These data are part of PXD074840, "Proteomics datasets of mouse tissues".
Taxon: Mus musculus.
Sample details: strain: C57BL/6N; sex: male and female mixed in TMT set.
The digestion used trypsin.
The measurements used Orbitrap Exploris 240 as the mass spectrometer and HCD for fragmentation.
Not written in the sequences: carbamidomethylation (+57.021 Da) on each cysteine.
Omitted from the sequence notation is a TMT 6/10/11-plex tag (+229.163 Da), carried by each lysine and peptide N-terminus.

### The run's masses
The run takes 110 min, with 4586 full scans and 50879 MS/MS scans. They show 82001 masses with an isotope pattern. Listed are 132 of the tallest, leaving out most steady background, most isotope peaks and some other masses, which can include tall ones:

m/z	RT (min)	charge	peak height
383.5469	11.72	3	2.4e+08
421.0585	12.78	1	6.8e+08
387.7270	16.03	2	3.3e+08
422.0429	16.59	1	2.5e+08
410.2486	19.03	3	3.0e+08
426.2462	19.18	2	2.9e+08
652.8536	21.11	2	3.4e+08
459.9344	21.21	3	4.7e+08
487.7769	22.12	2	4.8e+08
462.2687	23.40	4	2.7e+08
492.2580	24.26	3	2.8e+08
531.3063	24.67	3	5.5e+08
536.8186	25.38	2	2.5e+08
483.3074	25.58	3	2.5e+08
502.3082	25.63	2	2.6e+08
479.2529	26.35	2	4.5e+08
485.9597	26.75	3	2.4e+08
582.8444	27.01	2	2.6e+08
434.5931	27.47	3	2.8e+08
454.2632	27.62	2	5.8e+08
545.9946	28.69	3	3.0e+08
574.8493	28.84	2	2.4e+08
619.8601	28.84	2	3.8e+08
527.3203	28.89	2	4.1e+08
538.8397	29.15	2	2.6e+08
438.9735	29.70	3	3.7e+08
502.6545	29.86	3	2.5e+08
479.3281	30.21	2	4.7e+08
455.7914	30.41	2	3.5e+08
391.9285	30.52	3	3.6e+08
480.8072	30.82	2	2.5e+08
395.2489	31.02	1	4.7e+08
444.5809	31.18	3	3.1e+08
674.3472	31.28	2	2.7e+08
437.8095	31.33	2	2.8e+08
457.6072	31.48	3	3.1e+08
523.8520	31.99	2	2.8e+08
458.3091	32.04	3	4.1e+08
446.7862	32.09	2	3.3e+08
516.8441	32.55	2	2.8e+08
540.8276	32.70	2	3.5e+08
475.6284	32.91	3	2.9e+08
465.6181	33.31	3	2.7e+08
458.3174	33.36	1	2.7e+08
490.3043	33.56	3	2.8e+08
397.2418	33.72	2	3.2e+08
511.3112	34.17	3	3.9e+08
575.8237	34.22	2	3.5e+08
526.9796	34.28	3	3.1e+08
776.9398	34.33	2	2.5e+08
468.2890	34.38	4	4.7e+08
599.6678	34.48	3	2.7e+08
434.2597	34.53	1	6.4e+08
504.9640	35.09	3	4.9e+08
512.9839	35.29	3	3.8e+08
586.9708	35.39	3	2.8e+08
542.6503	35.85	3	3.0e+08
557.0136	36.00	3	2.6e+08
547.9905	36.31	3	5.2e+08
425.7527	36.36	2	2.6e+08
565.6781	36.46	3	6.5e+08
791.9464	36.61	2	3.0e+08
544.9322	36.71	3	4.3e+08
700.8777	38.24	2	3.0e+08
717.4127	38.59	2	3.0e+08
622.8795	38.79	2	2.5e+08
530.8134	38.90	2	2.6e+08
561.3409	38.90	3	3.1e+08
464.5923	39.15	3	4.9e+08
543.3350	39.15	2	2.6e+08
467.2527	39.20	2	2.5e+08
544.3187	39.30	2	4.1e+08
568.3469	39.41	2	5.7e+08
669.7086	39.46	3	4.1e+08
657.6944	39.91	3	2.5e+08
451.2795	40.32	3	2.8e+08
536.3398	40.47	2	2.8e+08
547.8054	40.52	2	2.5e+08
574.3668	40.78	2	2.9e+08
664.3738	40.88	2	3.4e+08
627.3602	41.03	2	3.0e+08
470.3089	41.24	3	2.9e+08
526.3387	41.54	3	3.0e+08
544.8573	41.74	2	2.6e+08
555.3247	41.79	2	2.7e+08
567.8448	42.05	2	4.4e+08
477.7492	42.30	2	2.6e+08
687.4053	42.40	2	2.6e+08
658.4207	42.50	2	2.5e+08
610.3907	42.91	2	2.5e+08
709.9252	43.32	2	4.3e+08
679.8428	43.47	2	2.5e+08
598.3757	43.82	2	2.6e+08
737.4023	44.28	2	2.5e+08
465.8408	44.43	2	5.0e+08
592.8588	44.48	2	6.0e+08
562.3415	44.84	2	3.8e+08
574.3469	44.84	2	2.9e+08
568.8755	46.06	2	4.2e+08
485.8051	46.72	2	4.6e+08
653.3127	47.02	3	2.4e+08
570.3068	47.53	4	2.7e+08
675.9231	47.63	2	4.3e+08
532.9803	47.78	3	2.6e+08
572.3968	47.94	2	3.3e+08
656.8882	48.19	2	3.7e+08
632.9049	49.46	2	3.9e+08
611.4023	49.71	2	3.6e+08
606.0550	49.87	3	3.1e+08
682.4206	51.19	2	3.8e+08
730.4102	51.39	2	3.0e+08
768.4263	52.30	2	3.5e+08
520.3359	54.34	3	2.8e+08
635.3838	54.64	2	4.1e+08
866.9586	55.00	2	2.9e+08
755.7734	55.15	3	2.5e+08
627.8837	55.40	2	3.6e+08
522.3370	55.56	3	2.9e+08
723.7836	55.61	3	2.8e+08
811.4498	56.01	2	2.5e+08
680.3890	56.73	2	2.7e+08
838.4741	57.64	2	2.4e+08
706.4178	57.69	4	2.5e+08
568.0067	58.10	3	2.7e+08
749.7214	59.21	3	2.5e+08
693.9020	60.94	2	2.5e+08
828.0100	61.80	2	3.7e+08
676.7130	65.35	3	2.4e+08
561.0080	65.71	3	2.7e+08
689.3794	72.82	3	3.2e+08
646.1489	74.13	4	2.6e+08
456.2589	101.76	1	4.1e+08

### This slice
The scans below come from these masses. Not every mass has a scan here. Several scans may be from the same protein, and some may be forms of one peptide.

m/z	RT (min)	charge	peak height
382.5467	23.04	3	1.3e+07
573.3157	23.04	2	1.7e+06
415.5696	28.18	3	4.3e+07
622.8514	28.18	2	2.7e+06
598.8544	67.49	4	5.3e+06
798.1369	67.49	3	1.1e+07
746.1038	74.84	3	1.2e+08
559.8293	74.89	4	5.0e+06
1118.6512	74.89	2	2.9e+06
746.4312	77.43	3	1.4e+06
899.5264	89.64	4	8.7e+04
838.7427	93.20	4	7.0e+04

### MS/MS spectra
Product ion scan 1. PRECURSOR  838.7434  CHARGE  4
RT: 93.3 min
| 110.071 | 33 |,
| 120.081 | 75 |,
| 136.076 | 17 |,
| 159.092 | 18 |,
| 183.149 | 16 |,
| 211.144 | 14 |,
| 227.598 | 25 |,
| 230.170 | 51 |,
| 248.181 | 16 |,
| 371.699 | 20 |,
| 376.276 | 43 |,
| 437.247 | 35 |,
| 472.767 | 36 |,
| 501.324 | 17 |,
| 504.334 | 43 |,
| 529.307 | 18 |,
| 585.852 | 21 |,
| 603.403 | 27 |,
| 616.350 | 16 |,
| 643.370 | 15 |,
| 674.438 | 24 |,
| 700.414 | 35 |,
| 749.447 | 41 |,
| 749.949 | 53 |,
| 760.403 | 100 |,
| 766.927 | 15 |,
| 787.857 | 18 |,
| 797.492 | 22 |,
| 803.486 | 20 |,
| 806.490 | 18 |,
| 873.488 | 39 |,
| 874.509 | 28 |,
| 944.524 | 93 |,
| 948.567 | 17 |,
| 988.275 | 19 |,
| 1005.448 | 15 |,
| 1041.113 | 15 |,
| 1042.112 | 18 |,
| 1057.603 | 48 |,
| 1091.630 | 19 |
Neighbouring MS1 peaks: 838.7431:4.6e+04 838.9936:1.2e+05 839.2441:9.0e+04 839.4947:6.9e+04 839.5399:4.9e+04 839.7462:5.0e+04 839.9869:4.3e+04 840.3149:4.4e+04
Shortlist:
* TAVDSGIALLTNFQVTKLFAEAVQK	0.99
From: Carbamoyl-phosphate synthase [ammonia], mitochondrial (Cps1, Q8C196)
Ion assignments: 120.081 (immonium F), 230.170 (intact tag), 376.276 (y1), 501.324 (b3), 504.334 (y2), 603.403 (y3), 616.350 (b4), 674.438 (y4), 760.403 (b6), 803.486 (y5), 873.488 (b7), 944.524 (b8), 1041.113 (y14^2), 1057.603 (b9), 1091.630 (y15^2)

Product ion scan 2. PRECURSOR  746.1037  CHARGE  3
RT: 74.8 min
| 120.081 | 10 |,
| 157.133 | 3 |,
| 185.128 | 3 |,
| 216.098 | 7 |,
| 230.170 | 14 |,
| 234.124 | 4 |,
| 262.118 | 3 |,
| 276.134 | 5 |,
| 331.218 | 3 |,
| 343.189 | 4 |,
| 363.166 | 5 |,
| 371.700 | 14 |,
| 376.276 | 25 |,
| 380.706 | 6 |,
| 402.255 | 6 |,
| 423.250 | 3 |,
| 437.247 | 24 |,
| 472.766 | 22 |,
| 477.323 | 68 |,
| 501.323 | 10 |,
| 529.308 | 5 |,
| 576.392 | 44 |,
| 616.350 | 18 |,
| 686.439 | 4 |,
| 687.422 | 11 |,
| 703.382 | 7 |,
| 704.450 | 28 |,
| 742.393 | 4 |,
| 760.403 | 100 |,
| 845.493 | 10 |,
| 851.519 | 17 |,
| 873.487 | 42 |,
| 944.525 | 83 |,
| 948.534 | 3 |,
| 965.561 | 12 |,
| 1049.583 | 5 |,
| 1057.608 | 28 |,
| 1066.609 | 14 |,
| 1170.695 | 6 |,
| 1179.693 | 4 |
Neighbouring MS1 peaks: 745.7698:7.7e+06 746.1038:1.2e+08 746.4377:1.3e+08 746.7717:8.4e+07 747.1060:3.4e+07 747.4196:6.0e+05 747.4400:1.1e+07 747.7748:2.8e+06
Against scan 1, the neutral mass is about 1115.66 Da lighter. Shared peaks include scan 1's b3, b4, b6, b7, b8, b9 and y1.
Shortlist:
* TAVDSGIALLTNFQVTK	0.99
From: Carbamoyl-phosphate synthase [ammonia], mitochondrial (Cps1, Q8C196)
Ion assignments: 120.081 (immonium F), 157.133 (IA-CO internal), 185.128 (IA internal), 216.098 (TN internal), 230.170 (intact tag), 234.124 (NF-CO internal), 262.118 (NF internal), 276.134 (FQ internal), 331.218 (b1), 363.166 (TNF internal), 376.276 (y1), 402.255 (b2), 477.323 (y2), 501.323 (b3), 576.392 (y3), 616.350 (b4), 686.439 (y4-H2O), 687.422 (y4-NH3), 703.382 (b5), 704.450 (y4), 742.393 (b6-H2O), 760.403 (b6), 845.493 (a7), 851.519 (y5), 873.487 (b7), 944.525 (b8), 948.534 (y6-NH3), 965.561 (y6), 1049.583 (y7-NH3), 1057.608 (b9), 1066.609 (y7), 1170.695 (b10), 1179.693 (y8)

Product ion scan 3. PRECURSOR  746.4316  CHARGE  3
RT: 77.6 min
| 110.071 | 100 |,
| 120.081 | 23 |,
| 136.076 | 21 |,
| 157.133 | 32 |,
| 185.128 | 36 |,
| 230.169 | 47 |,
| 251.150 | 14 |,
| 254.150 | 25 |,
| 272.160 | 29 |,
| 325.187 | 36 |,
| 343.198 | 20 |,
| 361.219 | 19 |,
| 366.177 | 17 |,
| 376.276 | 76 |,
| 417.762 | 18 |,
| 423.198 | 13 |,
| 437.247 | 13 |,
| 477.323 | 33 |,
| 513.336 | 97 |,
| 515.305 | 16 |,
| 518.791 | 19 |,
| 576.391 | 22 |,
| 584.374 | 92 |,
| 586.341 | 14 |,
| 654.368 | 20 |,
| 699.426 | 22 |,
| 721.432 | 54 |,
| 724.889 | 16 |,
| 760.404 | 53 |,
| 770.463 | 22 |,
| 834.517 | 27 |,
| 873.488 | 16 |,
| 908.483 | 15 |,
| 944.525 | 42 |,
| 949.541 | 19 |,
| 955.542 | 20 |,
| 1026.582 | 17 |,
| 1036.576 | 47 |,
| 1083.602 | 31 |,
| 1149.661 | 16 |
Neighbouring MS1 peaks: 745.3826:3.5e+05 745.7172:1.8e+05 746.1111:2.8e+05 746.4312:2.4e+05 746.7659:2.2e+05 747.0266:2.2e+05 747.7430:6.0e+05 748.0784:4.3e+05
Relative to scan 2, this peptide measures about 0.98 Da heavier. Recurring here: scan 2's b6, b7, b8, y1, y2 and y3.
Shortlist:
* TAVDSGIALLTN(deam)FQVTK	0.70
* TAVDSGIALLTNFQ(deam)VTK	0.15
From: Carbamoyl-phosphate synthase [ammonia], mitochondrial (Cps1, Q8C196)
Ion assignments (best match): 120.081 (immonium F), 230.169 (intact tag), 376.276 (y1), 477.323 (y2), 576.391 (y3), 760.404 (b6), 873.488 (b7), 944.525 (b8)

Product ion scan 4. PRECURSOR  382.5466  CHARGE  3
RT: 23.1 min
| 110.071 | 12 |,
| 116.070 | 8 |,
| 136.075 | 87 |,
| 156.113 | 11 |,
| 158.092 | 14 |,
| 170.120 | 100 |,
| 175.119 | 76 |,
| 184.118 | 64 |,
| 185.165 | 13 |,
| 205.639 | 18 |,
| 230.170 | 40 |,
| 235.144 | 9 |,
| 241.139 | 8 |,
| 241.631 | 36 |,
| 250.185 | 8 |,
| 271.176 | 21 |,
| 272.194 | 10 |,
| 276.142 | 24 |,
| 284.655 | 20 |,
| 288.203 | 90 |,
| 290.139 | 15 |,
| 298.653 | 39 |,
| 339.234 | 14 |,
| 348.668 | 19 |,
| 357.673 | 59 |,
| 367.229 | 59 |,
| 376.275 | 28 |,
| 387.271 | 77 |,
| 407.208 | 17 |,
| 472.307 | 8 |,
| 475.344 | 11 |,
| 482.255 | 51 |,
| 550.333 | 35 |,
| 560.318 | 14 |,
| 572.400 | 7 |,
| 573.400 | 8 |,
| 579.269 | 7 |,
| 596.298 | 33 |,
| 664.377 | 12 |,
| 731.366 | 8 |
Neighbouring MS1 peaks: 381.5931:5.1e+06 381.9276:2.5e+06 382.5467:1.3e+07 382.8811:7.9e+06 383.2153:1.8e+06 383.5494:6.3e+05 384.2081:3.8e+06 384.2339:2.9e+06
Shortlist:
* HDNYVIR	0.99
From: Carbamoyl-phosphate synthase [ammonia], mitochondrial (Cps1, Q8C196)
Ion assignments: 110.071 (immonium H), 136.075 (immonium Y), 158.092 (y1-NH3), 175.119 (y1), 184.118 (b1^2), 230.170 (intact tag), 241.631 (b2^2), 271.176 (y2-NH3), 288.203 (y2), 290.139 (b3-NH3^2), 298.653 (b3^2), 339.234 (a1), 367.229 (b1), 387.271 (y3), 482.255 (b2), 550.333 (y4), 579.269 (b3-NH3), 596.298 (b3), 664.377 (y5)

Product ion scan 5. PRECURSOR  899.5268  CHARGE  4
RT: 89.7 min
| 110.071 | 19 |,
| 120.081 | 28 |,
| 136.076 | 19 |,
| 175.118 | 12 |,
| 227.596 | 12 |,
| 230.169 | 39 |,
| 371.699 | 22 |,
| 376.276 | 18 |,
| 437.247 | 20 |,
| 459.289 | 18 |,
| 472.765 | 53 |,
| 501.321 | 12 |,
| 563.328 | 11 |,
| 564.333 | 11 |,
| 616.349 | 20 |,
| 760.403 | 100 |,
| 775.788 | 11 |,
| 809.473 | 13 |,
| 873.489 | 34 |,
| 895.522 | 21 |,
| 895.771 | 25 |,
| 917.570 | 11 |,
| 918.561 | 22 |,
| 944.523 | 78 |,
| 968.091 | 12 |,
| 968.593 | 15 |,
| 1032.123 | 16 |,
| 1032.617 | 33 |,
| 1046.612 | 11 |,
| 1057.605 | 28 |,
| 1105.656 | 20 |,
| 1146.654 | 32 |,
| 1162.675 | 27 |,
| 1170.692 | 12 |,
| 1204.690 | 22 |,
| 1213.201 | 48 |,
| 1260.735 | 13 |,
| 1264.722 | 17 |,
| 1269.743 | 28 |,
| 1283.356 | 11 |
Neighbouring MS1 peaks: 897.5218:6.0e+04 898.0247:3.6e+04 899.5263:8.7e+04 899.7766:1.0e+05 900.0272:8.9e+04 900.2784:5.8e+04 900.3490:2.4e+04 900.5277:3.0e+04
Relative to scan 1, this peptide measures about 243.13 Da heavier. Recurring here: that scan's b3, b4, b6, b7, b8 and b9. Moved by the same mass, divided by the ion's charge: scan 1's y4 to 917.570 (y6 here), y5 to 1046.612 (y7 here), y14^2 to 1162.675 (y16^2 here), y15^2 to 1213.201 (y17^2 here).
Shortlist:
* TAVDSGIALLTNFQVTKLFAEAVQKSR	0.99
From: Carbamoyl-phosphate synthase [ammonia], mitochondrial (Cps1, Q8C196)
Ion assignments: 120.081 (immonium F), 175.118 (y1), 230.169 (intact tag), 459.289 (y6^2), 501.321 (b3), 616.349 (b4), 760.403 (b6), 873.489 (b7), 917.570 (y6), 918.561 (y12^2), 944.523 (b8), 968.091 (y13^2), 968.593 (y13^2 isotope), 1032.123 (y14^2), 1032.617 (y14^2 isotope), 1046.612 (y7), 1057.605 (b9), 1105.656 (y15^2), 1162.675 (y16^2), 1170.692 (b10), 1204.690 (y17-NH3^2), 1213.201 (y17^2), 1260.735 (y18-H2O^2), 1264.722 (y9), 1269.743 (y18^2)

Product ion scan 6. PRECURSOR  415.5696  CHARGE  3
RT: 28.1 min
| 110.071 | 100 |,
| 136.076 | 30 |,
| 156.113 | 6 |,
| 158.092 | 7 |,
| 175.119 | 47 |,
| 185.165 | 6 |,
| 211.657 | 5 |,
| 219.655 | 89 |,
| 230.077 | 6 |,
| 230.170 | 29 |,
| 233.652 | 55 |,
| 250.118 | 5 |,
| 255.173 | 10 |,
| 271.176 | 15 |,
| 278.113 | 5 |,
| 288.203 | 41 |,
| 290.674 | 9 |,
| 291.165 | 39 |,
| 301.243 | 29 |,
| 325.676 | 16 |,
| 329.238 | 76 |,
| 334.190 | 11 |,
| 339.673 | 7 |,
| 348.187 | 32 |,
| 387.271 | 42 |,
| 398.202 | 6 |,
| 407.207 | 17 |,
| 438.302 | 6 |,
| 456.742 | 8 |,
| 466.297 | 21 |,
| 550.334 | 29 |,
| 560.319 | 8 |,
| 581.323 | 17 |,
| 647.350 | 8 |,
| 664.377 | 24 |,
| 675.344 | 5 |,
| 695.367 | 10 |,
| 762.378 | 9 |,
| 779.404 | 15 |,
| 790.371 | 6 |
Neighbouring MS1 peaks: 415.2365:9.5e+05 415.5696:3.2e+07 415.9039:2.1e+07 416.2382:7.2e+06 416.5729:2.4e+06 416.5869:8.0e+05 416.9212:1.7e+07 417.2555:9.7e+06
Against scan 4, this peptide measures about 99.07 Da heavier. The peaks in common include that scan's y1, y2, y3, y4 and y5. Moved by the same mass, divided by the ion's charge: that scan's b1 to 466.297 (b2 here), b1^2 to 233.652 (b2^2 here), b2 to 581.323 (b3 here), b2^2 to 291.165 (b3^2 here), b3 to 695.367 (b4 here).
Shortlist:
* VHDNYVIR	0.99
From: Carbamoyl-phosphate synthase [ammonia], mitochondrial (Cps1, Q8C196)
Ion assignments: 110.071 (immonium H), 136.076 (immonium Y), 158.092 (y1-NH3), 175.119 (y1), 230.077 (DN internal), 230.170 (intact tag), 233.652 (b2^2), 250.118 (NY-CO internal), 271.176 (y2-NH3), 278.113 (NY internal), 288.203 (y2), 291.165 (b3^2), 301.243 (a1), 329.238 (b1), 339.673 (b4-NH3^2), 348.187 (b4^2), 387.271 (y3), 438.302 (a2), 466.297 (b2), 550.334 (y4), 581.323 (b3), 647.350 (y5-NH3), 664.377 (y5), 695.367 (b4), 762.378 (y6-NH3), 779.404 (y6)

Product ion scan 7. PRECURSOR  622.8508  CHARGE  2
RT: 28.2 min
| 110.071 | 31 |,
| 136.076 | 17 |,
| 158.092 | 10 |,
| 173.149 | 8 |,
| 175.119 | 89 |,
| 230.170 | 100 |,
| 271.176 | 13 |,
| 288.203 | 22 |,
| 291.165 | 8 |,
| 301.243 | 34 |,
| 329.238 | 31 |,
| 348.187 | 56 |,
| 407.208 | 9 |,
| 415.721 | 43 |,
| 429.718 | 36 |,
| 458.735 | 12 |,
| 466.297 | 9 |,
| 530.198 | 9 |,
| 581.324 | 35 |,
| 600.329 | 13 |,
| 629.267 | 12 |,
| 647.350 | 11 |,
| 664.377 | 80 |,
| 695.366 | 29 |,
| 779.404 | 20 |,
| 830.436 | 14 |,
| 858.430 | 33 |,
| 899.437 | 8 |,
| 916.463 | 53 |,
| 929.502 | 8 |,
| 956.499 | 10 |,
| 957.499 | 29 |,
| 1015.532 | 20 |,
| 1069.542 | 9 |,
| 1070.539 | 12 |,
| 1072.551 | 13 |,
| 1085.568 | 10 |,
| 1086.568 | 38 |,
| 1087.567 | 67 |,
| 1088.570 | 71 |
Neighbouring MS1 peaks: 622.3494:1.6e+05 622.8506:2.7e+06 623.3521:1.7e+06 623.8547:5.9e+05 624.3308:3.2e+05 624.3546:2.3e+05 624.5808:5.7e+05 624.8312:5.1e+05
Same neutral mass as scan 6, in a different charge state and at about the same time. Shared peaks include that scan's b2, b3, b4, b4^2, y1, y2, y5 and y6.
Shortlist:
* VHDNYVIR	0.99
From: Carbamoyl-phosphate synthase [ammonia], mitochondrial (Cps1, Q8C196)
Ion assignments: 110.071 (immonium H), 136.076 (immonium Y), 158.092 (y1-NH3), 175.119 (y1), 230.170 (intact tag), 271.176 (y2-NH3), 288.203 (y2), 301.243 (a1), 329.238 (b1), 348.187 (b4^2), 429.718 (b5^2), 458.735 (y7^2), 466.297 (b2), 530.198 (HDNY internal), 581.324 (b3), 647.350 (y5-NH3), 664.377 (y5), 695.366 (b4), 779.404 (y6), 830.436 (a5), 858.430 (b5), 899.437 (y7-NH3), 916.463 (y7), 929.502 (a6), 957.499 (b6)

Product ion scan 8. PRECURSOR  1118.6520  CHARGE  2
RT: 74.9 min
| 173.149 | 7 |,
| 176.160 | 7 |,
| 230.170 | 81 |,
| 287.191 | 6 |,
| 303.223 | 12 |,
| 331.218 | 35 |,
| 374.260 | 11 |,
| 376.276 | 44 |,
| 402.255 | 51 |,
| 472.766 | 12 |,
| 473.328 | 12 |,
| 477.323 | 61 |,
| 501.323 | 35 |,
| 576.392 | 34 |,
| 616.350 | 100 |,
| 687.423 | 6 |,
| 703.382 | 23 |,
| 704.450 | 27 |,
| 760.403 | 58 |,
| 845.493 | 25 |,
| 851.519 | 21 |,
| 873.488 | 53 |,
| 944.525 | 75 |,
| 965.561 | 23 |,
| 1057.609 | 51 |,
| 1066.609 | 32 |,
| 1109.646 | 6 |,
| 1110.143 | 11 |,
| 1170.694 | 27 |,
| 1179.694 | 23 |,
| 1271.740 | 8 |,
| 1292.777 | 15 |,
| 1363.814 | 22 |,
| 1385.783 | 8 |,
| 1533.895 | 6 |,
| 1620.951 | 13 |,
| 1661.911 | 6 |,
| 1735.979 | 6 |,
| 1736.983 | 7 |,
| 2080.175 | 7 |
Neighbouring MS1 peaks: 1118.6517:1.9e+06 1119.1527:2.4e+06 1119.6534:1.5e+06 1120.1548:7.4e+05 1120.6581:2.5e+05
The same neutral mass as scan 2, at another charge and at about the same time. Shared peaks include scan 2's y1, y2, y3, y4, y5, y6, y7 and y8.
Shortlist:
* TAVDSGIALLTNFQVTK	0.99
From: Carbamoyl-phosphate synthase [ammonia], mitochondrial (Cps1, Q8C196)
Ion assignments: 230.170 (intact tag), 303.223 (a1), 331.218 (b1), 374.260 (a2), 376.276 (y1), 402.255 (b2), 473.328 (a3), 477.323 (y2), 501.323 (b3), 576.392 (y3), 616.350 (b4), 687.423 (y4-NH3), 703.382 (b5), 704.450 (y4), 760.403 (b6), 845.493 (a7), 851.519 (y5), 873.488 (b7), 944.525 (b8), 965.561 (y6), 1057.609 (b9), 1066.609 (y7), 1109.646 (p-H2O^2), 1110.143 (p-NH3^2), 1170.694 (b10), 1179.694 (y8), 1271.740 (b11), 1292.777 (y9), 1363.814 (y10), 1385.783 (b12), 1620.951 (y13), 1735.979 (y14), 1736.983 (y14 isotope)

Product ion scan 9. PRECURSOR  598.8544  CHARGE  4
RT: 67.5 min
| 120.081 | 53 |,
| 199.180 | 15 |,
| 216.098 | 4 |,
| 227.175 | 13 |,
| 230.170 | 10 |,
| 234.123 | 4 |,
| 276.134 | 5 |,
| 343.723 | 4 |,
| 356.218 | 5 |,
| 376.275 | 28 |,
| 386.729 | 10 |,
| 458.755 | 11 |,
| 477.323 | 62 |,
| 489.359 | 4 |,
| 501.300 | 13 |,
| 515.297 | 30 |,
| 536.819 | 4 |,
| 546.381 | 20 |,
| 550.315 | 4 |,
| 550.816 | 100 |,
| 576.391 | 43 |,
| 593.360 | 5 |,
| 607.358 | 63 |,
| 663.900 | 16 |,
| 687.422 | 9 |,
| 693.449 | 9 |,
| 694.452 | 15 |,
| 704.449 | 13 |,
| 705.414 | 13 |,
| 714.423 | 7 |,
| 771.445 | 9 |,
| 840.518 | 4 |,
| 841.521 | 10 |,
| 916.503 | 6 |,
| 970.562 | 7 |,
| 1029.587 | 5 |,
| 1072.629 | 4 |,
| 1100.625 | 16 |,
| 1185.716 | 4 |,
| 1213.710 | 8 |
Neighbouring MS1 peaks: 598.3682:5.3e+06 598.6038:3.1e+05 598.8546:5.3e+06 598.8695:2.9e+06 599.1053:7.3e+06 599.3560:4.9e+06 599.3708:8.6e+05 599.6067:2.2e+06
Relative to scan 8, this peptide measures about 156.10 Da heavier. Recurring here: scan 8's y1, y2, y3 and y4. Moved by the same mass: scan 8's b6 to 916.503 (b7 here), b7 to 1029.587 (b8 here), b8 to 1100.625 (b9 here), b9 to 1213.710 (b10 here).
Shortlist:
* RTAVDSGIALLTNFQVTK	0.99
From: Carbamoyl-phosphate synthase [ammonia], mitochondrial (Cps1, Q8C196)
Ion assignments: 120.081 (immonium F), 199.180 (LL-CO internal), 216.098 (TN internal), 227.175 (LL internal), 230.170 (intact tag), 276.134 (FQ internal), 343.723 (y4-H2O^2), 376.275 (y1), 386.729 (b5^2), 458.755 (b7^2), 477.323 (y2), 515.297 (b8^2), 550.816 (b9^2), 576.391 (y3), 607.358 (b10^2), 663.900 (b11^2), 687.422 (y4-NH3), 704.449 (y4), 705.414 (b12-H2O^2), 714.423 (b12^2), 771.445 (b13^2), 916.503 (b7), 1029.587 (b8), 1072.629 (a9), 1100.625 (b9), 1185.716 (a10), 1213.710 (b10)

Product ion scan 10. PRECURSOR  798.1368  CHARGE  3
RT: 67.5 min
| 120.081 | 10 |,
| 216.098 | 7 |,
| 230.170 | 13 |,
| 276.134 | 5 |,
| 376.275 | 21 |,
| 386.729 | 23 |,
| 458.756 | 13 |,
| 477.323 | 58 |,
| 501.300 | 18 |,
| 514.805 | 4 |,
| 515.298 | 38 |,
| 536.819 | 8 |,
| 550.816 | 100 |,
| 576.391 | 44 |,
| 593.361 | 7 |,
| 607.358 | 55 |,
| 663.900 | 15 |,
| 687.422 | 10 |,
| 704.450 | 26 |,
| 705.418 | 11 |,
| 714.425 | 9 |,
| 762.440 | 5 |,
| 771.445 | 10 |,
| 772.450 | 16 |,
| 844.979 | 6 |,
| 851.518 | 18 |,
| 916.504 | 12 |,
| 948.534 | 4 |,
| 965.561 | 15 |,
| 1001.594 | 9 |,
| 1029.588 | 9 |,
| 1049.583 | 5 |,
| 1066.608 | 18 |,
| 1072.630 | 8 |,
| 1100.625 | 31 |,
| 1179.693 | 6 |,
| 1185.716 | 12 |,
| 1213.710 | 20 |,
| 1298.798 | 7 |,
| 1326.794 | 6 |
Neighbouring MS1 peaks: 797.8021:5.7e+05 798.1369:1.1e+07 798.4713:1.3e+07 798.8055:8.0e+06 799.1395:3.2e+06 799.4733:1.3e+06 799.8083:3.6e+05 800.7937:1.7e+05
Same neutral mass as scan 9, in a different charge state and at about the same time. Shared peaks include scan 9's b10^2, b11^2, b12^2, b13^2, y1, y2, y3 and y4.
Shortlist:
* RTAVDSGIALLTNFQVTK	0.99
From: Carbamoyl-phosphate synthase [ammonia], mitochondrial (Cps1, Q8C196)
Ion assignments: 120.081 (immonium F), 216.098 (TN internal), 230.170 (intact tag), 276.134 (FQ internal), 376.275 (y1), 386.729 (b5^2), 458.756 (b7^2), 477.323 (y2), 515.298 (b8^2), 550.816 (b9^2), 576.391 (y3), 607.358 (b10^2), 663.900 (b11^2), 687.422 (y4-NH3), 704.450 (y4), 705.418 (b12-H2O^2), 714.425 (b12^2), 762.440 (b13-H2O^2), 771.445 (b13^2), 772.450 (b5), 844.979 (b14^2), 851.518 (y5), 916.504 (b7), 948.534 (y6-NH3), 965.561 (y6), 1001.594 (a8), 1029.588 (b8), 1049.583 (y7-NH3), 1066.608 (y7), 1072.630 (a9), 1100.625 (b9), 1179.693 (y8), 1185.716 (a10), 1213.710 (b10), 1298.798 (a11), 1326.794 (b11)

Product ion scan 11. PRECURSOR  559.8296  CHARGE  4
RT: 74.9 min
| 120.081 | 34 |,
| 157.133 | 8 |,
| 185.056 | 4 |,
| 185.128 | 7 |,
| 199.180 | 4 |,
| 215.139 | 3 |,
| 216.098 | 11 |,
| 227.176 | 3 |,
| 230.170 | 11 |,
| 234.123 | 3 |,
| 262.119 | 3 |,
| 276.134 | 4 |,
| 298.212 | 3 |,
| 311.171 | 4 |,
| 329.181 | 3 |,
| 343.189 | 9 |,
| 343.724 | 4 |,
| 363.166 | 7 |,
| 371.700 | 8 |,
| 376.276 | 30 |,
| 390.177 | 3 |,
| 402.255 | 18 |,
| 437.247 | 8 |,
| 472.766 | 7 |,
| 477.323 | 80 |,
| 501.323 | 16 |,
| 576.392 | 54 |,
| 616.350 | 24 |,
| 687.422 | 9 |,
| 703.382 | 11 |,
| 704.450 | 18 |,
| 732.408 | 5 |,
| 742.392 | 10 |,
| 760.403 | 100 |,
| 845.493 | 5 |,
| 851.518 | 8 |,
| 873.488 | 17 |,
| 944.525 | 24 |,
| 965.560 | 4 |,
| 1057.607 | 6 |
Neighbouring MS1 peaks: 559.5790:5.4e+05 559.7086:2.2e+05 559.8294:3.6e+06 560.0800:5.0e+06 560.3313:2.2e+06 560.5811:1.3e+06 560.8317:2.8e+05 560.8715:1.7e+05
The same neutral mass as scan 2, at another charge and at about the same time. Shared peaks include scan 2's b8, b9, y1, y2, y3, y4, y5 and y6.
Shortlist:
* TAVDSGIALLTNFQVTK	0.99
From: Carbamoyl-phosphate synthase [ammonia], mitochondrial (Cps1, Q8C196)
Ion assignments: 120.081 (immonium F), 157.133 (IA-CO internal), 185.128 (IA internal), 199.180 (LL-CO internal), 215.139 (LT internal), 216.098 (TN internal), 227.176 (LL internal), 230.170 (intact tag), 234.123 (NF-CO internal), 262.119 (NF internal), 276.134 (FQ internal), 298.212 (IAL internal), 311.171 (LTN-H2O internal), 329.181 (LTN internal), 343.724 (y4-H2O^2), 363.166 (TNF internal), 376.276 (y1), 390.177 (NFQ internal), 402.255 (b2), 477.323 (y2), 501.323 (b3), 576.392 (y3), 616.350 (b4), 687.422 (y4-NH3), 703.382 (b5), 704.450 (y4), 732.408 (a6), 742.392 (b6-H2O), 760.403 (b6), 845.493 (a7), 851.518 (y5), 873.488 (b7), 944.525 (b8), 965.560 (y6), 1057.607 (b9)

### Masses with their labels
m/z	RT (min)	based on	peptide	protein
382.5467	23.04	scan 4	HDNYVIR	Cps1
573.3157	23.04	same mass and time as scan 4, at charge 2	HDNYVIR	Cps1
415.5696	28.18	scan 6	VHDNYVIR	Cps1
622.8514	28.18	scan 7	VHDNYVIR	Cps1
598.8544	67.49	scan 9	RTAVDSGIALLTNFQVTK	Cps1
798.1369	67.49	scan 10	RTAVDSGIALLTNFQVTK	Cps1
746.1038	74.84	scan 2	TAVDSGIALLTNFQVTK	Cps1
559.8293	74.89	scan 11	TAVDSGIALLTNFQVTK	Cps1
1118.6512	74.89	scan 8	TAVDSGIALLTNFQVTK	Cps1
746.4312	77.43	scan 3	TAVDSGIALLTN(deam)FQVTK (site uncertain)	Cps1
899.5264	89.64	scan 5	TAVDSGIALLTNFQVTKLFAEAVQKSR	Cps1
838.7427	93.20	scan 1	TAVDSGIALLTNFQVTKLFAEAVQK	Cps1

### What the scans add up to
- Scans 1, 2, 3, 4, 5, 6, 7, 8, 9, 10 and 11: 6 peptides of Carbamoyl-phosphate synthase [ammonia], mitochondrial (Cps1, Q8C196). These scans cover residues 1446-1481 of its 1500 residues.